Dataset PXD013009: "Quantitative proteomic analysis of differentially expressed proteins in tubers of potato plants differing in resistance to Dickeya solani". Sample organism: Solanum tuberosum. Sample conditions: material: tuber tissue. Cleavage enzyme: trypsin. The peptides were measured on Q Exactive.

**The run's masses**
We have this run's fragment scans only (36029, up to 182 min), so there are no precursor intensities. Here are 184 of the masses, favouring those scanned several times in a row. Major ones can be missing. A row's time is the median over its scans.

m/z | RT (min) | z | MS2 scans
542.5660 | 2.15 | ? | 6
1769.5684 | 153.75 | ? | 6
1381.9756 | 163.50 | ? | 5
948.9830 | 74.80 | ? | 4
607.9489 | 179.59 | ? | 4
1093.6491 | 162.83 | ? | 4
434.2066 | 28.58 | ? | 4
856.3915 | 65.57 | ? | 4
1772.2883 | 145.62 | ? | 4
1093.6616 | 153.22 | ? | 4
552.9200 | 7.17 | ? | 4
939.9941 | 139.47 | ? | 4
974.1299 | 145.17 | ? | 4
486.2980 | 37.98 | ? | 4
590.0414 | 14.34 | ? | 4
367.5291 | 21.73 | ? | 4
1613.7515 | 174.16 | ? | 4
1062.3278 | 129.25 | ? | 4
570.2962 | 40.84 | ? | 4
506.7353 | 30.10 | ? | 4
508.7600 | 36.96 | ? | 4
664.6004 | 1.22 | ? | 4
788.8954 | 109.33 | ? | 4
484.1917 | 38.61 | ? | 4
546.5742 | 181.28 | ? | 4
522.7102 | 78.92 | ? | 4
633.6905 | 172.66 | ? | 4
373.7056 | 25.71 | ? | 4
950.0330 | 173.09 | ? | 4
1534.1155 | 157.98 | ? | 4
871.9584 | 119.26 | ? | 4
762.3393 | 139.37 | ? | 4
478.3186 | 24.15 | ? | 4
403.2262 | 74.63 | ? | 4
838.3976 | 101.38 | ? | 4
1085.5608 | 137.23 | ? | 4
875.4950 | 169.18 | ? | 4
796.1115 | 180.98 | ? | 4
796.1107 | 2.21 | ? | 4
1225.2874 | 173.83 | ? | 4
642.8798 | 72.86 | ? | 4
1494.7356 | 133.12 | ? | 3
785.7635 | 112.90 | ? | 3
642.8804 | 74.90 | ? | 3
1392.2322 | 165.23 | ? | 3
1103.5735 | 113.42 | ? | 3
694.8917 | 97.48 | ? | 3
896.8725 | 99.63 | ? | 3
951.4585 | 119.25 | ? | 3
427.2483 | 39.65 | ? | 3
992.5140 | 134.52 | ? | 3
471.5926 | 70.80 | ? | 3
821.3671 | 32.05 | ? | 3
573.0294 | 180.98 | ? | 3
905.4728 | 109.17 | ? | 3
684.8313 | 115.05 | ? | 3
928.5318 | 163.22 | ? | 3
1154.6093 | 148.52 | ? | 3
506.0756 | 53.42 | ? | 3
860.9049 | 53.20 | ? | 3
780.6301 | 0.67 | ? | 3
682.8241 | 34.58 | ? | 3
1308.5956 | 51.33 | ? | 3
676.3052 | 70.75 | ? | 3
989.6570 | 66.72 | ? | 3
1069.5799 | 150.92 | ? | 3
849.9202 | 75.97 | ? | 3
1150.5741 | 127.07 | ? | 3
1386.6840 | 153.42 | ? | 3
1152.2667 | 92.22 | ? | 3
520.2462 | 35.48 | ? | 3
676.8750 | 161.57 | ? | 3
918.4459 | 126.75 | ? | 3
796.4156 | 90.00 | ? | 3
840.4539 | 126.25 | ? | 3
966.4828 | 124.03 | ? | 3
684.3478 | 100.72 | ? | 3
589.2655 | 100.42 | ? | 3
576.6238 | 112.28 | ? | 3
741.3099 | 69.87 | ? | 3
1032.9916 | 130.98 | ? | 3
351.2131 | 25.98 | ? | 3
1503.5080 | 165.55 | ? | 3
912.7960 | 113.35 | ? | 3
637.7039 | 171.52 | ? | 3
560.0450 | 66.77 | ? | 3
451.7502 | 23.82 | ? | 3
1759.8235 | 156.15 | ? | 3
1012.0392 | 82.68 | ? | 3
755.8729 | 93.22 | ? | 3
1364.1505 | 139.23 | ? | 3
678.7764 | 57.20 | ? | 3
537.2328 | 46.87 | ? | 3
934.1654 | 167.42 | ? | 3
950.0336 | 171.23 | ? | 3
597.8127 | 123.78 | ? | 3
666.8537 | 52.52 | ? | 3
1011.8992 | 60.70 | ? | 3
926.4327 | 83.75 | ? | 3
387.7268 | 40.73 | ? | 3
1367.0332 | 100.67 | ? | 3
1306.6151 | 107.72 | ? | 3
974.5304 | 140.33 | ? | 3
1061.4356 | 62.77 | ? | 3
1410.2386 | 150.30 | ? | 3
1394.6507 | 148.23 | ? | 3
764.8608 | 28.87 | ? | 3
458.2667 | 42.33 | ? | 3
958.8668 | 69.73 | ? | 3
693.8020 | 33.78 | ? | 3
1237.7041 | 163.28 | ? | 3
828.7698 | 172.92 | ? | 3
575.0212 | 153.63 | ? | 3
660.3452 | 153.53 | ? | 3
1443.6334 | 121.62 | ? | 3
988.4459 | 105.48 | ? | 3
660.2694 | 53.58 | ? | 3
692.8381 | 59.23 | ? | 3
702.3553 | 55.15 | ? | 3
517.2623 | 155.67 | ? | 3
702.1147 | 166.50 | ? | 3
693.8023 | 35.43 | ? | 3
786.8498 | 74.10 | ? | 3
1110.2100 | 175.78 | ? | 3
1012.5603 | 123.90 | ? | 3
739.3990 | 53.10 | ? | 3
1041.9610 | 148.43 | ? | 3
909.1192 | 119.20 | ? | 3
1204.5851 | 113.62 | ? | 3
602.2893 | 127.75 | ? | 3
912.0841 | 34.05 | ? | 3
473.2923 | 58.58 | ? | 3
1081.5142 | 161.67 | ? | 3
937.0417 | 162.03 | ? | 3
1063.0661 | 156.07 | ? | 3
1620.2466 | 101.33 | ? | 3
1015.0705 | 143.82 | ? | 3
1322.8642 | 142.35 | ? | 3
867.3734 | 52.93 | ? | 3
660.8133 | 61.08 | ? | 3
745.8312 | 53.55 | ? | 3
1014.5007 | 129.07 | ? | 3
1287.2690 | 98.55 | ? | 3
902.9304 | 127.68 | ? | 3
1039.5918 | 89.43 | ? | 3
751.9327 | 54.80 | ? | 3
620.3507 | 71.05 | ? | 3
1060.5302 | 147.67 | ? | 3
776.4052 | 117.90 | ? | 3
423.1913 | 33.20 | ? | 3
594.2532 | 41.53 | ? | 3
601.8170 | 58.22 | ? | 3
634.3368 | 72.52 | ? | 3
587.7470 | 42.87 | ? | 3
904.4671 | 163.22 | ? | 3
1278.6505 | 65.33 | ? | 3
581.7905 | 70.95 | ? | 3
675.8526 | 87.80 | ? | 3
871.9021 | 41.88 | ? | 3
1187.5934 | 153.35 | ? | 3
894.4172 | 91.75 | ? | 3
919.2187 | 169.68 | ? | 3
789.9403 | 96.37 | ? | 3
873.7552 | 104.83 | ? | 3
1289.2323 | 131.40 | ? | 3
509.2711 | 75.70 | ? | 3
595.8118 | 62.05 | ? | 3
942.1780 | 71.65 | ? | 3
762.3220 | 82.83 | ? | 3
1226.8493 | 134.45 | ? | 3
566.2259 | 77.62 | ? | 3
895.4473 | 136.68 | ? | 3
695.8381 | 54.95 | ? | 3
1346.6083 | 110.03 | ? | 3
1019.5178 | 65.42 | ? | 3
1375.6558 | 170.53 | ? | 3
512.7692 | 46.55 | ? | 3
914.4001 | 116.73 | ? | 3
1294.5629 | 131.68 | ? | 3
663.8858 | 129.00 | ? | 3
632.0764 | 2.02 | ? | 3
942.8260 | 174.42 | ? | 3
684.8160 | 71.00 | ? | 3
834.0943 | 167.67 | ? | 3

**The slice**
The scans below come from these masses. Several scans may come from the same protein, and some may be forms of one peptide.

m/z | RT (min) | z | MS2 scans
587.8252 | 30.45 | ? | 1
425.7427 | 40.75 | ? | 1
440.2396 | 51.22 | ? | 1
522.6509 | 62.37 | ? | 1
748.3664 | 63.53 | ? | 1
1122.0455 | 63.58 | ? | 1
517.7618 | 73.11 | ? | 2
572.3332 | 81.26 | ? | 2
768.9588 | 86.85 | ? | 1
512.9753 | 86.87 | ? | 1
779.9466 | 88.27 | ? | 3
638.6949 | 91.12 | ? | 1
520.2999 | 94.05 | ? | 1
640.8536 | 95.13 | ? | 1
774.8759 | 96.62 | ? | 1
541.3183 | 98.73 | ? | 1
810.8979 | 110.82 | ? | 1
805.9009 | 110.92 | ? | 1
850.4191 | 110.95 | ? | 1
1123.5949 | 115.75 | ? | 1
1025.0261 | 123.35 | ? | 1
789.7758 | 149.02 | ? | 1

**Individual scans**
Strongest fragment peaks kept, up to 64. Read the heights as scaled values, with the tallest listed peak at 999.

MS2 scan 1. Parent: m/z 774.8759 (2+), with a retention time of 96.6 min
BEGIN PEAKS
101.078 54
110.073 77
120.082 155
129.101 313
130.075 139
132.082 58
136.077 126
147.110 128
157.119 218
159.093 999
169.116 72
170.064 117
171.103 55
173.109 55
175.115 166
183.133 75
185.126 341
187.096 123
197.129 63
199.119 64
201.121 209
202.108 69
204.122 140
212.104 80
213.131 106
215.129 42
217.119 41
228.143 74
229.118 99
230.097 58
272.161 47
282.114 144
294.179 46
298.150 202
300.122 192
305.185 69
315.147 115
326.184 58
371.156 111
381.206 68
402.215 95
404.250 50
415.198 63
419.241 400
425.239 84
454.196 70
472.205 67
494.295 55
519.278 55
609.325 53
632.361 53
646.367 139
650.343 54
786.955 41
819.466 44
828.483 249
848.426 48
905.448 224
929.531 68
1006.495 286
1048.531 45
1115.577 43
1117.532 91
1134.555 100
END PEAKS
Candidates, best first:
* DLWQTGSDNIPFR (0.99)
Protein: 4-alpha-glucanotransferase (DE2, Q6R608)
Peaks accounted for: F immonium 120.082; W immonium 159.093; a2 201.121; b2 229.118; y3-NH3 402.215; b3 415.198; y3 419.241; y5 646.367; y7 848.426; y8 905.448; y9 1006.495; y10-NH3 1117.532; y10 1134.555

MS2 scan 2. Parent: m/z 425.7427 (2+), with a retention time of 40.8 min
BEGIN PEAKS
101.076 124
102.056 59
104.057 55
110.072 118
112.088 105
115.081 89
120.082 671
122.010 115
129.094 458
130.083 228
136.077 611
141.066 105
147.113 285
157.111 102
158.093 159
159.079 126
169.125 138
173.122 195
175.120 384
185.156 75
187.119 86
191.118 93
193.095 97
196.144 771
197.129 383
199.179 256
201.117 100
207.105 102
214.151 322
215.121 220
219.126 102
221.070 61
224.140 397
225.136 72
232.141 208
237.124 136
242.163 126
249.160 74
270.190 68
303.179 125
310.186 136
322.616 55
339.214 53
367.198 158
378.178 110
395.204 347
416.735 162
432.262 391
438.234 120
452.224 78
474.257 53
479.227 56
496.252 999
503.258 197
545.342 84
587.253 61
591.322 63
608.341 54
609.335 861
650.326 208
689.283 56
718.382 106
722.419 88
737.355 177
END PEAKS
Candidates, best first:
* QLITYGR (0.50)
* QLLTYGR (0.50)
Leucine and isoleucine cannot be told apart here.
Protein: Mitochondrial-processing peptidase subunit beta, mitochondrial (KY290_023836, A0ABQ7UP26)
Peaks accounted for (top candidate): R-NH3 immonium 112.088; Y immonium 136.077; y1-NH3 158.093; y1 175.120; b2-H2O 224.140; y2 232.141; y3-NH3 378.178; y3 395.204; prec-H2O 2+ 416.735; y4-NH3 479.227; y4 496.252; y5-H2O 591.322; y5 609.335; y6 722.419

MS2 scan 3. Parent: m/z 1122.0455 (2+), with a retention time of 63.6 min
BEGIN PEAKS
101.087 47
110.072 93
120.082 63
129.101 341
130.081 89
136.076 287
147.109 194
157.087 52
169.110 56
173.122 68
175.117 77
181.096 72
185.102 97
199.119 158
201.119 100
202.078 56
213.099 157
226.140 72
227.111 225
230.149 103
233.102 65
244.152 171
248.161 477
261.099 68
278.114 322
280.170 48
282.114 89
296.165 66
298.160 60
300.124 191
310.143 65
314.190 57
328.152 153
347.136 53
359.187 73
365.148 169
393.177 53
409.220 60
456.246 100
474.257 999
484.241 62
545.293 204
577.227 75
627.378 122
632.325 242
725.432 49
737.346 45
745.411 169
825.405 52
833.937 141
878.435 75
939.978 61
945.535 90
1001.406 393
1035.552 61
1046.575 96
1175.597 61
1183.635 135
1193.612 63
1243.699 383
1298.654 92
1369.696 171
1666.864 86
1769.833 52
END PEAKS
Candidates, best first:
* YNSPDPTVADHTSILSAPETK (0.99)
Protein: Mitochondrial-processing peptidase subunit beta, mitochondrial (KY290_023836, A0ABQ7UP26)
Peaks accounted for: H immonium 110.072; y1-H2O 129.101; Y immonium 136.076; y2-H2O 230.149; y2 248.161; b2 278.114; internal PDP 310.143; internal PET 328.152; b3-H2O 347.136; b3 365.148; y4-H2O 456.246; y4 474.257; internal PTVAD 484.241; y5 545.293; b5 577.227; y6 632.325; y7 745.411; y16 2+ 833.937; y18 2+ 939.978; y9 945.535; y10 1046.575; y11 1183.635; y12 1298.654; y13 1369.696; y16 1666.864; b17 1769.833

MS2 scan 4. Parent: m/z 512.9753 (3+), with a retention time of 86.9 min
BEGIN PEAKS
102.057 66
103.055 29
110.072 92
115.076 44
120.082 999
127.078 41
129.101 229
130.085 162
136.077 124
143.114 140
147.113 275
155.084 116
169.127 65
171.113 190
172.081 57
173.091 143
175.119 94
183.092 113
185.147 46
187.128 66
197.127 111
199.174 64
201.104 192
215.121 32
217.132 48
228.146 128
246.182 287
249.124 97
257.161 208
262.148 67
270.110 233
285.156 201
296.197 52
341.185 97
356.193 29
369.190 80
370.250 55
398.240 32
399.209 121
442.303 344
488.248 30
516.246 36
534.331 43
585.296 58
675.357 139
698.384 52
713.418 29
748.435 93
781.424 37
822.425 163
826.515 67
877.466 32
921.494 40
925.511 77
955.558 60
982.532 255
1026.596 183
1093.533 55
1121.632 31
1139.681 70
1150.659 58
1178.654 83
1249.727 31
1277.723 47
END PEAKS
Candidates, best first:
* IGGGLIAELRDPVVK (0.99)
Protein: Import inner membrane translocase subunit (LOC102588510, M1A2V9)
Peaks accounted for: y1-H2O 129.101; y1-NH3 130.085; y1 147.113; b2 171.113; y2 246.182; a4 257.161; b4 285.156; internal PVV 296.197; internal RDP 369.190; b5 398.240; y4 442.303; y7 826.515; y8 955.558; y9 1026.596; y10 1139.681
Another precursor seems to contribute: EAFPGDVFYLHSR, charge 3, m/z 513.25; its peaks: y1 175.119; y3 399.209; y5 675.357; y6 822.425; y7 921.494

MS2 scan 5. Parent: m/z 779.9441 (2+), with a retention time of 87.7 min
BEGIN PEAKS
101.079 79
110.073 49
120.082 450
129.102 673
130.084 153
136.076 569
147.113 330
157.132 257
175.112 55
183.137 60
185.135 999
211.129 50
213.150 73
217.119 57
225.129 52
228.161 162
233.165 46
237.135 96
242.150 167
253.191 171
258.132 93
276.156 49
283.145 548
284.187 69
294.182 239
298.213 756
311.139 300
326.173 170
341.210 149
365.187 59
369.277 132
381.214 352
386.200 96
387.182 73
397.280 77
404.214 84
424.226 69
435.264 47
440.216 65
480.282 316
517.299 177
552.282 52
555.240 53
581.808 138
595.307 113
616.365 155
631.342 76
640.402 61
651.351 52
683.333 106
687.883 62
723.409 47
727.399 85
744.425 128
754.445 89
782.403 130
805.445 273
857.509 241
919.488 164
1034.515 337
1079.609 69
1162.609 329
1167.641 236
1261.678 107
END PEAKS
Candidates, best first:
* LALVKDNPLDVSFK (0.99)
Protein: Serine protease inhibitor 5 (Q41484)
Peaks accounted for: F immonium 120.082; y1-H2O 129.102; y1-NH3 130.084; y1 147.113; a2 157.132; y2 294.182; b3 298.213; internal PLD 326.173; y3 381.214; b4 397.280; internal DNPL 440.216; y4 480.282; y10 2+ 581.808; y5 595.307; y11 2+ 631.342; b6 640.402; y12 2+ 687.883; y13 2+ 723.409; b7 754.445; y7 805.445; y8 919.488; y9 1034.515; b10 1079.609; y10 1162.609; y11 1261.678

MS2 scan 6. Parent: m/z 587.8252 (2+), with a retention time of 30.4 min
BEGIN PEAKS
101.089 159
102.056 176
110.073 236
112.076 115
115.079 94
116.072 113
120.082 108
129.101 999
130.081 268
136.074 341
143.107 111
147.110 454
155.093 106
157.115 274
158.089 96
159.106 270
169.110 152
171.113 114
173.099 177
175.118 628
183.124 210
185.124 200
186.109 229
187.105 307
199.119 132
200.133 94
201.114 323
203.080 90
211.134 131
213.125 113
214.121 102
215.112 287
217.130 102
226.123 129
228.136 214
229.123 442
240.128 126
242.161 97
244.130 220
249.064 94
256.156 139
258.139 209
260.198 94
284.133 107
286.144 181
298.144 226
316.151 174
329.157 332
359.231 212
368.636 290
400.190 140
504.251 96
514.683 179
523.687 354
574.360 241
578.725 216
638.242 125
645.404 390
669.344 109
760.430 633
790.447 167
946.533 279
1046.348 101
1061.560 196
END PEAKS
Candidates, best first:
* IDSVDAGTIKR (0.99)
Protein: Mitochondrial-processing peptidase subunit beta, mitochondrial (KY290_023836, A0ABQ7UP26)
Peaks accounted for: y1 175.118; b3-H2O 298.144; b3 316.151; y5 574.360; y6 645.404; y7 760.430; y9 946.533; y10 1061.560

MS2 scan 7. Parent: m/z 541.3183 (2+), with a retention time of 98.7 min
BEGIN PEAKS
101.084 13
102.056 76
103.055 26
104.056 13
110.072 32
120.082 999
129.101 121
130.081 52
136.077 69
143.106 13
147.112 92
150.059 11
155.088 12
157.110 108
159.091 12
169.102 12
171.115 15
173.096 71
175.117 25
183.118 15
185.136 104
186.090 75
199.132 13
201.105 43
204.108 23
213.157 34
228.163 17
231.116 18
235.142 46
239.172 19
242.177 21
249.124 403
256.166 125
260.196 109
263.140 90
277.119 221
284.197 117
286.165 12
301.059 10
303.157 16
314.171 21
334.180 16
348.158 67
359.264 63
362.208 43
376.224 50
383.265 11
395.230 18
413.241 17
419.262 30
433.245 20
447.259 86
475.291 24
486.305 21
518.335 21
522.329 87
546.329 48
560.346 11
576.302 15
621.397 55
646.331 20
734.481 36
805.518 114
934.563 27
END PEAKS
Candidates, best first:
* FEALVYVLK (0.99)
Protein: Elongation factor Tu (KY290_018543, A0ABQ7VEH2)
Peaks accounted for: E immonium 102.056; F immonium 120.082; y1-H2O 129.101; Y immonium 136.077; y1 147.112; a2 249.124; y2 260.196; internal VY 263.140; b2 277.119; internal ALV 284.197; internal EAL 314.171; b3 348.158; y3 359.264; internal VYV 362.208; internal LVY 376.224; internal EALV 413.241; internal ALVY 447.259; internal LVYV 475.291; y4 522.329; y5 621.397; y6 734.481; y7 805.518; y8 934.563

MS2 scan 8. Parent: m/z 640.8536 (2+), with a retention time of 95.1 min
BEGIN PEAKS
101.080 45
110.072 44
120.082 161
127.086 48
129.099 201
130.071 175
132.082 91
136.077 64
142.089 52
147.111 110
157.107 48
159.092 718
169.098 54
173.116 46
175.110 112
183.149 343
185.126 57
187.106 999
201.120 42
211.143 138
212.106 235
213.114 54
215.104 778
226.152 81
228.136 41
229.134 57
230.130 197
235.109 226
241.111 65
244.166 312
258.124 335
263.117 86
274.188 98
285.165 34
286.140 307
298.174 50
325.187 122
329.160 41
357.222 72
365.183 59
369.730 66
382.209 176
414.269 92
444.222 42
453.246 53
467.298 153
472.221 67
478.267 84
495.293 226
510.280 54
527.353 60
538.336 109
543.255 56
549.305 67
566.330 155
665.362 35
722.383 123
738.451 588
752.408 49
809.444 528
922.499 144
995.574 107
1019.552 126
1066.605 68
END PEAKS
Candidates, best first:
* DVAWAPNLGLPK (0.99)
Protein: Protein transport SEC13-like protein (Q2PYY1)
Peaks accounted for: y1 147.111; W immonium 159.092; internal AP 169.098; internal LP-CO 183.149; a2 187.106; internal LP 211.143; b2 215.104; internal NL 228.136; internal AW-CO 230.130; y2 244.166; internal AW 258.124; b3 286.140; internal PNL 325.187; internal AWA 329.160; y7 2+ 369.730; internal PNLG 382.209; y4 414.269; a4 444.222; b4 472.221; internal PNLGL 495.293; y5 527.353; b5 543.255; y7 738.451; y9 995.574; y10 1066.605

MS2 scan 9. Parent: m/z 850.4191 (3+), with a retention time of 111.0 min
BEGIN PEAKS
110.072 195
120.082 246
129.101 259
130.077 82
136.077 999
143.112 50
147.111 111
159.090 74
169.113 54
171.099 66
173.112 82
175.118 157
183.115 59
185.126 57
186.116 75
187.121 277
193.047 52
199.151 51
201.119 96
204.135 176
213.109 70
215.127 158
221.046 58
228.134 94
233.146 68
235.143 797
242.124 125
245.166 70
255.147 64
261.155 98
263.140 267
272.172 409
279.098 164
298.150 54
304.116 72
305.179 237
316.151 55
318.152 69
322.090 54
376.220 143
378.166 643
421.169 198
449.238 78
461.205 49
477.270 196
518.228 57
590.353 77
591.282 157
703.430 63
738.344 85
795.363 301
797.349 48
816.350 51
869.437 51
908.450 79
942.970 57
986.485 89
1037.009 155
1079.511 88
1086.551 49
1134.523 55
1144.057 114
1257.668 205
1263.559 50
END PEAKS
Candidates, best first:
* VYDVTSFLDDHPGGDEVLLTATGK (0.99)
Protein: Cytochrome b5 heme-binding domain-containing protein (KY290_004091, A0ABQ7WUQ3)
Peaks accounted for: H immonium 110.072; F immonium 120.082; y1-H2O 129.101; Y immonium 136.077; y1 147.111; y2 204.135; a2 235.143; b2 263.140; internal YD 279.098; y3 305.179; internal DVT 316.151; y4 376.220; b3 378.166; internal TSFL 449.238; y5 477.270; y6 590.353; y7 703.430; y17 2+ 869.437; y18 2+ 942.970; y19 2+ 986.485; b19 2+ 1037.009; y21 2+ 1086.551; y22 2+ 1144.057; y13 1257.668

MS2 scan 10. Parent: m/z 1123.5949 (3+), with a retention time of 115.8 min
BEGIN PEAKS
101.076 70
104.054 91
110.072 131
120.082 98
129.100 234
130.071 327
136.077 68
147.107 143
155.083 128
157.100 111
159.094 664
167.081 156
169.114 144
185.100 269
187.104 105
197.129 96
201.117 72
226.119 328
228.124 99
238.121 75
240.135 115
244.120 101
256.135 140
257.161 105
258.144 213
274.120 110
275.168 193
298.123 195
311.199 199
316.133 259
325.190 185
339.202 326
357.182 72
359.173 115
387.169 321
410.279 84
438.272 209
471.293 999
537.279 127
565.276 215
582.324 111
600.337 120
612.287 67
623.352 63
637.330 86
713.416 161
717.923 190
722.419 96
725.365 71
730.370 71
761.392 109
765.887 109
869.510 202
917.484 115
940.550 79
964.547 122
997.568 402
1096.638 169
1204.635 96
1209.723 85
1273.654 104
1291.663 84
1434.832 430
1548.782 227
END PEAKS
Candidates, best first:
* IDQAHPVGVTSVSWAPSMAPGALVGAGVLEPVQK (0.99)
Protein: Protein transport SEC13-like protein (Q2PYY1)
Peaks accounted for: M immonium 104.054; H immonium 110.072; internal PG 155.083; W immonium 159.094; internal PV 197.129; internal APG 226.119; y2-H2O 257.161; y2-NH3 258.144; internal SW 274.120; y2 275.168; internal PSM-H2O 298.123; internal PSM 316.133; internal PVQ 325.190; internal PGAL 339.202; internal APSM 387.169; internal PGALV 438.272; y4 471.293; a5 537.279; b5 565.276; y5-H2O 582.324; y5 600.337; b13-H2O 2+ 637.330; y6 713.416; y15 2+ 717.923; b14-H2O 2+ 730.370; b7 761.392; b15-H2O 2+ 765.887; y8 869.510; b9 917.484; y9 940.550; y10 997.568; y11 1096.638; b12 1204.635; y12 1209.723; b13-H2O 1273.654; b13 1291.663; y15 1434.832; b15 1548.782

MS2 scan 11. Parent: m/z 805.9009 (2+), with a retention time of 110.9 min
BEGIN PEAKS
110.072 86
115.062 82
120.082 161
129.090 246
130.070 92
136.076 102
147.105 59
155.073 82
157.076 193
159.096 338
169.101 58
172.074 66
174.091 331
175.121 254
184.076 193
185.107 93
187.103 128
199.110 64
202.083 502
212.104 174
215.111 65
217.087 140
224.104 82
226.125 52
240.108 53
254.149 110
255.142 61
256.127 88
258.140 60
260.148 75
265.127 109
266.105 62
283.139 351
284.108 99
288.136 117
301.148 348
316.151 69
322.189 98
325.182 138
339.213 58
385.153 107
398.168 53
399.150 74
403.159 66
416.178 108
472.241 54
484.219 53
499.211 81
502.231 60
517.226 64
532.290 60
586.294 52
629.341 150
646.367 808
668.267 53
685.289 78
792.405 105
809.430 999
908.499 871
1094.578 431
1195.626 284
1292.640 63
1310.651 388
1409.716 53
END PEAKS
Candidates, best first:
* NSVDTWVYPNLFR (0.99)
Protein: 4-alpha-glucanotransferase (DE2, Q6R608)
Peaks accounted for: F immonium 120.082; Y immonium 136.076; y1 175.121; b2 202.083; internal PN 212.104; b3-H2O 283.139; internal TW 288.136; b3 301.148; internal VDT 316.151; y2 322.189; internal DTW-H2O 385.153; b4-H2O 398.168; b4-NH3 399.150; internal DTW 403.159; b4 416.178; b5-H2O 499.211; internal VDTW 502.231; b5 517.226; y4-NH3 532.290; y5-NH3 629.341; y5 646.367; b6-H2O 685.289; y6-NH3 792.405; y6 809.430; y7 908.499; y8 1094.578; y9 1195.626; y10-H2O 1292.640; y10 1310.651; y11 1409.716

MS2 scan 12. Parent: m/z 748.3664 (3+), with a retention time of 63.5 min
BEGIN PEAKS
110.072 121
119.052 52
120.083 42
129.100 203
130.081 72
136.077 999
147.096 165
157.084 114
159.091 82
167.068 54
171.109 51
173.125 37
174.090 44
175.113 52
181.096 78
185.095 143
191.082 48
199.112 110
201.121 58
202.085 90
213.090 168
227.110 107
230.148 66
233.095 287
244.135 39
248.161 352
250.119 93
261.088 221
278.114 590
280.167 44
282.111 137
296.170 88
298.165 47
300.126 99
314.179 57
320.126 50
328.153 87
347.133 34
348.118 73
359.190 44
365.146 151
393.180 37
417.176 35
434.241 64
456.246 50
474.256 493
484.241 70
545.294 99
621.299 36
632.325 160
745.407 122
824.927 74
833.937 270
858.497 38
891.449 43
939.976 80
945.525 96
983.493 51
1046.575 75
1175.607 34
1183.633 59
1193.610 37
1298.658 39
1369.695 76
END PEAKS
Same neutral mass as scan 3, at another charge and at about the same time. Recurring here: that scan's y7, y9, y10, y11, y12, y13, y16 2+ and y18 2+.
Candidates, best first:
* YNSPDPTVADHTSILSAPETK (0.99)
Protein: Mitochondrial-processing peptidase subunit beta, mitochondrial (KY290_023836, A0ABQ7UP26)
Peaks accounted for: H immonium 110.072; Y immonium 136.077; y2-H2O 230.148; y2 248.161; a2 250.119; b2-NH3 261.088; b2 278.114; internal PET 328.153; b3-H2O 347.133; b3-NH3 348.118; y3-H2O 359.190; b3 365.146; y4-H2O 456.246; y4 474.256; internal PTVAD 484.241; y5 545.294; internal PTVADH 621.299; y6 632.325; y7 745.407; y16-H2O 2+ 824.927; y16 2+ 833.937; y8 858.497; y17 2+ 891.449; y18 2+ 939.976; y9 945.525; y19 2+ 983.493; y10 1046.575; y11 1183.633; y12 1298.658; y13 1369.695

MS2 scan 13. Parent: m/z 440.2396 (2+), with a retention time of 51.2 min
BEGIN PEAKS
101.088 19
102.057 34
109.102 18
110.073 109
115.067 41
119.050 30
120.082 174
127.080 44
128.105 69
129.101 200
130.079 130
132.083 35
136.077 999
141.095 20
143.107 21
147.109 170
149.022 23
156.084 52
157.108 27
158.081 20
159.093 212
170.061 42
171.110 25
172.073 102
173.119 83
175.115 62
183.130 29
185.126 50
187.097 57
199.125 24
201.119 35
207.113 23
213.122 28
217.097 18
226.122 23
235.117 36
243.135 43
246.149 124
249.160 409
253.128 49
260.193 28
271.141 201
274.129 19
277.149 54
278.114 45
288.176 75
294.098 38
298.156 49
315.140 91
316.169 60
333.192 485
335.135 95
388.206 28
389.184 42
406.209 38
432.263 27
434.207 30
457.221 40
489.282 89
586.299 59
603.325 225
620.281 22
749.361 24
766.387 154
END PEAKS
Candidates, best first:
* LYNGVWK (0.95)
Protein: Protein transport SEC13-like protein (Q2PYY1)
Peaks accounted for: y1-H2O 129.101; Y immonium 136.077; W immonium 159.093; internal NG 172.073; a2 249.160; internal NGV 271.141; internal YN 278.114; y2-NH3 316.169; y2 333.192; internal YNG 335.135; y3 432.263; internal NGVW 457.221; y4 489.282; y5-NH3 586.299; y5 603.325; y6-NH3 749.361; y6 766.387

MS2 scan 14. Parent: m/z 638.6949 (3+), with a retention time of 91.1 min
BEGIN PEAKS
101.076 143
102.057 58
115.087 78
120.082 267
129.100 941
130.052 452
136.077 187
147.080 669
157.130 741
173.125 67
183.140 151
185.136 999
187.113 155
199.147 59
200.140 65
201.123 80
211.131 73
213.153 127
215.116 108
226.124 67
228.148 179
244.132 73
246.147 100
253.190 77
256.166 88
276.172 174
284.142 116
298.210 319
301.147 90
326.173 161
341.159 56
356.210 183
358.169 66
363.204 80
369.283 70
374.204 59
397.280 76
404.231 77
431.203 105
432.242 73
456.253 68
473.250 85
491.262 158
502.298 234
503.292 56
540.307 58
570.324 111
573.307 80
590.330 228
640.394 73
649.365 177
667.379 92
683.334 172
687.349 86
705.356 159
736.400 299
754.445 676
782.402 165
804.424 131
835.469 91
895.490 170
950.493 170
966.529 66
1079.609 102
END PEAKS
Compared with scan 5, the neutral mass is about 355.19 Da heavier. The peaks in common include that scan's b3, b4, b6, b7 and b10. Moved by the same mass: that scan's y1 to 502.298 (y4 here), y2 to 649.365 (y5 here), y3 to 736.400 (y6 here), y4 to 835.469 (y7 here), y5 to 950.493 (y8 here).
Candidates, best first:
* LALVKDNPLDVSFKQVQ (0.99)
Protein: Serine protease inhibitor 5 (Q41484)
Peaks accounted for: F immonium 120.082; y1-NH3 130.052; y2 246.147; b3 298.210; internal PLD 326.173; internal SFK 363.204; a4 369.283; y3 374.204; b4 397.280; internal FKQ 404.231; internal SFKQ 491.262; y4 502.298; b10 2+ 540.307; b6 640.394; y5 649.365; y6 736.400; b7 754.445; y7 835.469; y8 950.493; b10 1079.609

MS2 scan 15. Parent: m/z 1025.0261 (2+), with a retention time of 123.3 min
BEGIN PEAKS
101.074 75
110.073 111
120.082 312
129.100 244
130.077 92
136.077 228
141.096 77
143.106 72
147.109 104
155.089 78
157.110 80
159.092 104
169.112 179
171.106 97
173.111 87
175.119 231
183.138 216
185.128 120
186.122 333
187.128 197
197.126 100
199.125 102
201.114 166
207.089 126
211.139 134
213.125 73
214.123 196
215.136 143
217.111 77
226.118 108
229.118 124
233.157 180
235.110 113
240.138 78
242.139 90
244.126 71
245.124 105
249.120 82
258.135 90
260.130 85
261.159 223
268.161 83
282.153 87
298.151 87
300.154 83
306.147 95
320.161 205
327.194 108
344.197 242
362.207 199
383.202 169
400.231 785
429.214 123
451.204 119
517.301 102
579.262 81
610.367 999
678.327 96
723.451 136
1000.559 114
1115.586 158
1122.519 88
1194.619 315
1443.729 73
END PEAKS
Candidates, best first:
* IFTLMDNVDNYIPIPQR (0.99)
Protein: Elongation factor Tu (KY290_018543, A0ABQ7VEH2)
Peaks accounted for: F immonium 120.082; Y immonium 136.077; y1-H2O 157.110; y1 175.119; b2 261.159; b3-H2O 344.197; b3 362.207; y3-NH3 383.202; y3 400.231; y5 610.367; y6 723.451; y8 1000.559; y9 1115.586; y12 1443.729

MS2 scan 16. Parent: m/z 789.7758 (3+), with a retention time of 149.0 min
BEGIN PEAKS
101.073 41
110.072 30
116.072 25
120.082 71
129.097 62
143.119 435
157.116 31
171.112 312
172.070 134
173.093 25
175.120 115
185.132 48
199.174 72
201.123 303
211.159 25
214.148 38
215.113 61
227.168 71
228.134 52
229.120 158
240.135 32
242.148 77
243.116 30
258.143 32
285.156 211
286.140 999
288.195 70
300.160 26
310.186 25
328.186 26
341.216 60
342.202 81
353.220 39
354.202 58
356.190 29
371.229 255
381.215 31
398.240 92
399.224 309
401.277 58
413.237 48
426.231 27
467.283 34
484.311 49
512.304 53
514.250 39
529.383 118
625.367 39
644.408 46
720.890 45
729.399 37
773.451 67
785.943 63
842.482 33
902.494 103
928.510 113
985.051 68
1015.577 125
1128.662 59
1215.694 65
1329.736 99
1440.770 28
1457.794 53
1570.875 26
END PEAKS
Candidates, best first:
* AVDILGDILQNSLLEEDKIIR (0.99)
Protein: Mitochondrial-processing peptidase subunit beta, mitochondrial (KY290_023836, A0ABQ7UP26)
Peaks accounted for: a2 143.119; b2 171.112; y1 175.120; internal SL 201.123; internal DI 229.120; internal LQ 242.148; a3 258.143; b3 286.140; internal VDI 328.186; internal DIL 342.202; internal LQN 356.190; a4 371.229; b4-H2O 381.215; b4 399.224; a5 484.311; b5 512.304; y4 529.383; y5 644.408; y12-NH3 2+ 720.890; y12 2+ 729.399; y6 773.451; y13 2+ 785.943; y14 2+ 842.482; y7 902.494; y16 2+ 928.510; y17 2+ 985.051; y8 1015.577; y9 1128.662; y10 1215.694; y11 1329.736; y12-NH3 1440.770; y12 1457.794; y13 1570.875

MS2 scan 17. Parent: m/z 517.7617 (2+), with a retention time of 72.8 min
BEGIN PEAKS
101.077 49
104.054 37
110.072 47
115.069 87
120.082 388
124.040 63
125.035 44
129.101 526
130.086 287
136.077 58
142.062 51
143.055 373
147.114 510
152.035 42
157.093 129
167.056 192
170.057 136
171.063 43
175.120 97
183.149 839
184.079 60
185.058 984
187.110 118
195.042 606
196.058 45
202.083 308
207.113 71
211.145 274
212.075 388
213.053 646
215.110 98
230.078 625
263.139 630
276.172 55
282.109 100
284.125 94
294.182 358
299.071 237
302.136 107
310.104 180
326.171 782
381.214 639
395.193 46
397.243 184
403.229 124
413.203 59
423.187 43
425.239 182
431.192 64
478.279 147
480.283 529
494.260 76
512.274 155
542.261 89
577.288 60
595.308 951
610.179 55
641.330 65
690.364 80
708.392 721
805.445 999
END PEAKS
Compared with scan 5, this peptide measures about 524.36 Da lighter. Recurring here: scan 5's y1, y2, y3, y4, y5 and y7. Moved by the same mass: scan 5's b7 to 230.078 (b2 here).
Candidates, best first:
* DNPLDVSFK (0.99)
Protein: Serine protease inhibitor 5 (Q41484)
Peaks accounted for: F immonium 120.082; y1-H2O 129.101; y1-NH3 130.086; y1 147.114; internal PL-CO 183.149; a2 202.083; internal PL 211.145; b2-NH3 213.053; b2 230.078; y2-H2O 276.172; internal DVS-H2O 284.125; y2 294.182; internal DVS 302.136; b3-NH3 310.104; internal PLD 326.171; y3 381.214; y7 2+ 403.229; b4-NH3 423.187; internal PLDV 425.239; y4 480.283; internal PLDVS 512.274; y5 595.308; y6 708.392; y7 805.445

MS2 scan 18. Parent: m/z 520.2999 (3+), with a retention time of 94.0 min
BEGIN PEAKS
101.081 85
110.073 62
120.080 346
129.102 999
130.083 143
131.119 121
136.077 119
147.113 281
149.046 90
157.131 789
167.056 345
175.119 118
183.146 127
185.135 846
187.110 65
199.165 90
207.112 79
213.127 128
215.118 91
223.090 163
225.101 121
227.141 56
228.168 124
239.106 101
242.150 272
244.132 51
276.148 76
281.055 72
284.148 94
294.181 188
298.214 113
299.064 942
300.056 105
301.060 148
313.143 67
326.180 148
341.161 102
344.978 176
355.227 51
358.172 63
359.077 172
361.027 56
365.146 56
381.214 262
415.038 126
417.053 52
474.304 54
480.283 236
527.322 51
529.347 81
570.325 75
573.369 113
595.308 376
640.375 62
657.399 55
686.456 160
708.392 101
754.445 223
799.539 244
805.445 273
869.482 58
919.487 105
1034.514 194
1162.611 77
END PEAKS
Same neutral mass as scan 5, in a different charge state, but 6 min later. The peaks in common include that scan's y2, y3, y4, y5, y7, y8, y9 and y10.
Candidates, best first:
* LALVKDNPLDVSFK (0.99)
Protein: Serine protease inhibitor 5 (Q41484)
Peaks accounted for: F immonium 120.080; y1-H2O 129.102; y1 147.113; y2 294.181; b3 298.214; internal KDN 358.172; y3 381.214; y4 480.283; y5 595.308; y6 708.392; b7 754.445; y7 805.445; y8 919.487; y9 1034.514; y10 1162.611

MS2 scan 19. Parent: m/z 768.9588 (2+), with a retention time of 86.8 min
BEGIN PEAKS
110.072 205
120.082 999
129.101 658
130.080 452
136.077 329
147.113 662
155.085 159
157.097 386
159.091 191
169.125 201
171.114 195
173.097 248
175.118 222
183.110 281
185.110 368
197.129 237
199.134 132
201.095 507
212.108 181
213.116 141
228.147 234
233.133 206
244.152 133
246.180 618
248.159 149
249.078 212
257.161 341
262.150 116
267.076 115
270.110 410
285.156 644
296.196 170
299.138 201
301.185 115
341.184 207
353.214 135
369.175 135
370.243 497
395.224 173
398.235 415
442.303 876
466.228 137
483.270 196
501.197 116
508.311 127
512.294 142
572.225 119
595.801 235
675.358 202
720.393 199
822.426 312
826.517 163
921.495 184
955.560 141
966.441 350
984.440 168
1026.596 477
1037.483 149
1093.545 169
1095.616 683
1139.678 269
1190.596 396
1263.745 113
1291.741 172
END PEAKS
Same neutral mass as scan 4, in a different charge state and at about the same time. Recurring here: that scan's b4, y1, y2, y4, y7, y8, y9 and y10.
Candidates, best first:
* IGGGLIAELRDPVVK (0.99)
Protein: Import inner membrane translocase subunit (LOC102588510, M1A2V9)
Peaks accounted for: y1-H2O 129.101; y1 147.113; b2 171.114; y2 246.180; a4 257.161; b4 285.156; internal PVV 296.196; y4 442.303; y7 826.517; y8 955.560; y9 1026.596; b11 1095.616; y10 1139.678; a13 1263.745; b13 1291.741

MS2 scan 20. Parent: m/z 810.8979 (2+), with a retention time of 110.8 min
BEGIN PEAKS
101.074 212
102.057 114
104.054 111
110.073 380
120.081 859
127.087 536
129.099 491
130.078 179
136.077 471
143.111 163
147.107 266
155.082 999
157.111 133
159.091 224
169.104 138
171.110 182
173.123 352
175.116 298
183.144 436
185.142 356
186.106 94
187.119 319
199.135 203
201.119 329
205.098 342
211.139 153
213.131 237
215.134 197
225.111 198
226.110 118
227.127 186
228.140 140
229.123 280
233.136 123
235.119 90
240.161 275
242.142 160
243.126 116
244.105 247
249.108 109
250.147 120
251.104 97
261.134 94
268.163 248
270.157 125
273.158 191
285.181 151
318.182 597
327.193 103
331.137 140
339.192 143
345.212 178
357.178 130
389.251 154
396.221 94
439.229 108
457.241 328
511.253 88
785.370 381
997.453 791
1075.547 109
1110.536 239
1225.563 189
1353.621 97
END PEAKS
Candidates, best first:
* GPIQDLPDYNWFR (0.99)
Protein: Mitochondrial-processing peptidase subunit beta, mitochondrial (KY290_023836, A0ABQ7UP26)
Peaks accounted for: F immonium 120.081; a2 127.087; Y immonium 136.077; b2 155.082; W immonium 159.091; y1 175.116; b3 268.163; internal IQD 357.178; b4 396.221; b5 511.253; y5 785.370; y7 997.453; y8 1110.536; y9 1225.563; y10 1353.621

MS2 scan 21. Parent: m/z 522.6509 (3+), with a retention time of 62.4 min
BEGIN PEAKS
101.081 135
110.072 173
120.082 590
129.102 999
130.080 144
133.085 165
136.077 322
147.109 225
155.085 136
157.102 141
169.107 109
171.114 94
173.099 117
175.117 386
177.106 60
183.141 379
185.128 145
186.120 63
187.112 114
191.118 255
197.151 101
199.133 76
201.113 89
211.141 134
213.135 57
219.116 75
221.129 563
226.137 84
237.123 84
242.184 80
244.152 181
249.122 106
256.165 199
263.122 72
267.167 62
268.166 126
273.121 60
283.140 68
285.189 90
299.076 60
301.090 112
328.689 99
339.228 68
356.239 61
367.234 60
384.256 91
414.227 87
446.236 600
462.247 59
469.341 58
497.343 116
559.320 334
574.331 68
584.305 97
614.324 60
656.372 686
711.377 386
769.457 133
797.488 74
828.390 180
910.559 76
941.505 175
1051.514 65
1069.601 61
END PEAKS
Candidates, best first:
* KGVVLKGDLPIGVDR (0.99)
Protein: 4-alpha-glucanotransferase (DE2, Q6R608)
Peaks accounted for: y1 175.117; internal GVV 256.165; b3-NH3 268.166; y2-NH3 273.121; b3 285.189; y6 2+ 328.689; b4-NH3 367.234; b4 384.256; y4 446.236; y9-H2O 2+ 462.247; b5 497.343; y5 559.320; y6 656.372; y7 769.457; b8 797.488; y9 941.505; y10 1069.601

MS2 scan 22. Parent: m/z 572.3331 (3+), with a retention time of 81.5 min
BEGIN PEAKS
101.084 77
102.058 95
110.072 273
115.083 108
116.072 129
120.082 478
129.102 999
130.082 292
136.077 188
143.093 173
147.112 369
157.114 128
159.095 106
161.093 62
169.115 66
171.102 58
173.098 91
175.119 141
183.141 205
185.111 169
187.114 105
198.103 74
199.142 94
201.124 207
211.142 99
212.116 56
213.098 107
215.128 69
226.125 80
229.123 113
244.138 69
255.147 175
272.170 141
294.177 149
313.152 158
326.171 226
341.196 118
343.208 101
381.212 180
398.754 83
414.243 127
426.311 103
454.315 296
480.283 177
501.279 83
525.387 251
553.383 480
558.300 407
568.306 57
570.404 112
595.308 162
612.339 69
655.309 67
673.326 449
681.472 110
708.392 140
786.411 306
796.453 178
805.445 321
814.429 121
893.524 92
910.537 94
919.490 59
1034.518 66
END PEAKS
Compared with scan 18, this peptide measures about 156.10 Da heavier. Recurring here: that scan's y2, y3, y4, y5, y6, y7, y8 and y9. Shifted by that mass: scan 18's b3 to 454.315 (b4 here), b7 to 910.537 (b8 here).
Candidates, best first:
* RLALVKDNPLDVSFK (0.99)
Protein: Serine protease inhibitor 5 (Q41484)
Peaks accounted for: F immonium 120.082; y1-H2O 129.102; y1 147.112; y2 294.177; internal PLD 326.171; y3 381.212; b7 2+ 398.754; b4 454.315; y4 480.283; a5 525.387; b5 553.383; y5 595.308; b6 681.472; y6 708.392; y7 805.445; b8-NH3 893.524; b8 910.537; y8 919.490; y9 1034.518

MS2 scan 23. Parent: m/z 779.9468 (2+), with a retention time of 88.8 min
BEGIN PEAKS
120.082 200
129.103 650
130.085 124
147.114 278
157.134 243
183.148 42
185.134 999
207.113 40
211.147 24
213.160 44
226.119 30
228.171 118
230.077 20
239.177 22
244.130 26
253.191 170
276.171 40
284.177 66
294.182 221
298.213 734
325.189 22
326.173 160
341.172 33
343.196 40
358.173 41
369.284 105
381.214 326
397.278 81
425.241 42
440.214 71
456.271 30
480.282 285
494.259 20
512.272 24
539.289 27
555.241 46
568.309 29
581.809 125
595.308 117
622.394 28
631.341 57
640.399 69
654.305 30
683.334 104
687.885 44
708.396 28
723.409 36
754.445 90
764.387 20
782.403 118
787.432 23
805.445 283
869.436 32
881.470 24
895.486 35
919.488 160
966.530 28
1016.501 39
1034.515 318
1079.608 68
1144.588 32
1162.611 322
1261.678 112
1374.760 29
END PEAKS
The same neutral mass as scan 18, in a different charge state, but 5 min earlier. Recurring here: scan 18's y3, y4, y5, y6, y7, y8, y9 and y10.
Candidates, best first:
* LALVKDNPLDVSFK (0.99)
Protein: Serine protease inhibitor 5 (Q41484)
Peaks accounted for: F immonium 120.082; y1-H2O 129.103; y1-NH3 130.085; y1 147.114; a2 157.134; internal LV 213.160; internal VK 228.171; internal DN 230.077; internal KD 244.130; y2-H2O 276.171; y2 294.182; b3 298.213; internal NPL 325.189; internal PLD 326.173; internal VKD 343.196; internal KDN 358.173; a4 369.284; y3 381.214; b4 397.278; internal PLDV 425.241; internal DNPL 440.214; y4 480.282; internal PLDVS 512.272; y10 2+ 581.809; y5 595.308; b6-H2O 622.394; y11 2+ 631.341; b6 640.399; y12 2+ 687.885; y6 708.396; y13 2+ 723.409; b7 754.445; y7-H2O 787.432; y7 805.445; y8 919.488; y9-H2O 1016.501; y9 1034.515; b10 1079.608; y10-H2O 1144.588; y10 1162.611; y11 1261.678; y12 1374.760

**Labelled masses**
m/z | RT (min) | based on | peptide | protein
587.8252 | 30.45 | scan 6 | IDSVDAGTIKR | Mitochondrial-processing peptidase subunit beta, mitochondrial (A0ABQ7UP26)
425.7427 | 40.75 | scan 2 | QLITYGR (I or L uncertain) | Mitochondrial-processing peptidase subunit beta, mitochondrial (A0ABQ7UP26)
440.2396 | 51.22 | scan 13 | LYNGVWK | Protein transport SEC13-like protein (Q2PYY1)
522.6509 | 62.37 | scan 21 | KGVVLKGDLPIGVDR | DE2
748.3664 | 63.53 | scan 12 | YNSPDPTVADHTSILSAPETK | Mitochondrial-processing peptidase subunit beta, mitochondrial (A0ABQ7UP26)
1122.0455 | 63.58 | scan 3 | YNSPDPTVADHTSILSAPETK | Mitochondrial-processing peptidase subunit beta, mitochondrial (A0ABQ7UP26)
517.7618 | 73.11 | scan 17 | DNPLDVSFK | Serine protease inhibitor 5 (Q41484)
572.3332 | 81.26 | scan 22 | RLALVKDNPLDVSFK | Serine protease inhibitor 5 (Q41484)
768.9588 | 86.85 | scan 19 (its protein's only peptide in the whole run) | IGGGLIAELRDPVVK | Import inner membrane translocase subunit (M1A2V9) (rests on one peptide)
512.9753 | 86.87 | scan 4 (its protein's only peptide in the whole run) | IGGGLIAELRDPVVK | Import inner membrane translocase subunit (M1A2V9) (rests on one peptide)
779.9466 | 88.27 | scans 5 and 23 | LALVKDNPLDVSFK | Serine protease inhibitor 5 (Q41484)
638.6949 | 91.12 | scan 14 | LALVKDNPLDVSFKQVQ | Serine protease inhibitor 5 (Q41484)
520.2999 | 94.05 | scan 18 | LALVKDNPLDVSFK | Serine protease inhibitor 5 (Q41484)
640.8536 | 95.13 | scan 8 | DVAWAPNLGLPK | Protein transport SEC13-like protein (Q2PYY1)
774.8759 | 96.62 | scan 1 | DLWQTGSDNIPFR | DE2
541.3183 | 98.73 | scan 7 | FEALVYVLK | Elongation factor Tu (A0ABQ7VEH2)
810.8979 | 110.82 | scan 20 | GPIQDLPDYNWFR | Mitochondrial-processing peptidase subunit beta, mitochondrial (A0ABQ7UP26)
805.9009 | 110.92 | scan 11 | NSVDTWVYPNLFR | DE2
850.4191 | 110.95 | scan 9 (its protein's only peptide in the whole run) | VYDVTSFLDDHPGGDEVLLTATGK | Cytochrome b5 heme-binding domain-containing protein (A0ABQ7WUQ3) (rests on one peptide)
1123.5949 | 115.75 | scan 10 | IDQAHPVGVTSVSWAPSMAPGALVGAGVLEPVQK | Protein transport SEC13-like protein (Q2PYY1)
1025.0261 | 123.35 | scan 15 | IFTLMDNVDNYIPIPQR | Elongation factor Tu (A0ABQ7VEH2)
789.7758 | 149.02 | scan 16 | AVDILGDILQNSLLEEDKIIR | Mitochondrial-processing peptidase subunit beta, mitochondrial (A0ABQ7UP26)

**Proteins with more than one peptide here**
- Scans 1, 11 and 21: 3 peptides of 4-alpha-glucanotransferase (DE2, Q6R608). These scans cover residues 108-120 and 471-498 of its 948 residues.
- Scans 2, 3, 6, 12, 16 and 20: 5 peptides of Mitochondrial-processing peptidase subunit beta, mitochondrial (KY290_023836, A0ABQ7UP26). These scans cover residues 80-100, 195-215, 469-475, 486-496 and 513-525 of its 533 residues.
- Scans 5, 14, 17, 18, 22 and 23: 4 peptides of Serine protease inhibitor 5 (Q41484). These scans cover residues 196-213 of its 213 residues.
- Scans 7 and 15: 2 peptides of Elongation factor Tu (KY290_018543, A0ABQ7VEH2). These scans cover residues 267-283 and 383-391 of its 477 residues.
- Scans 8, 10 and 13: 3 peptides of Protein transport SEC13-like protein (Q2PYY1). These scans cover residues 145-178, 193-199 and 215-226 of its 303 residues.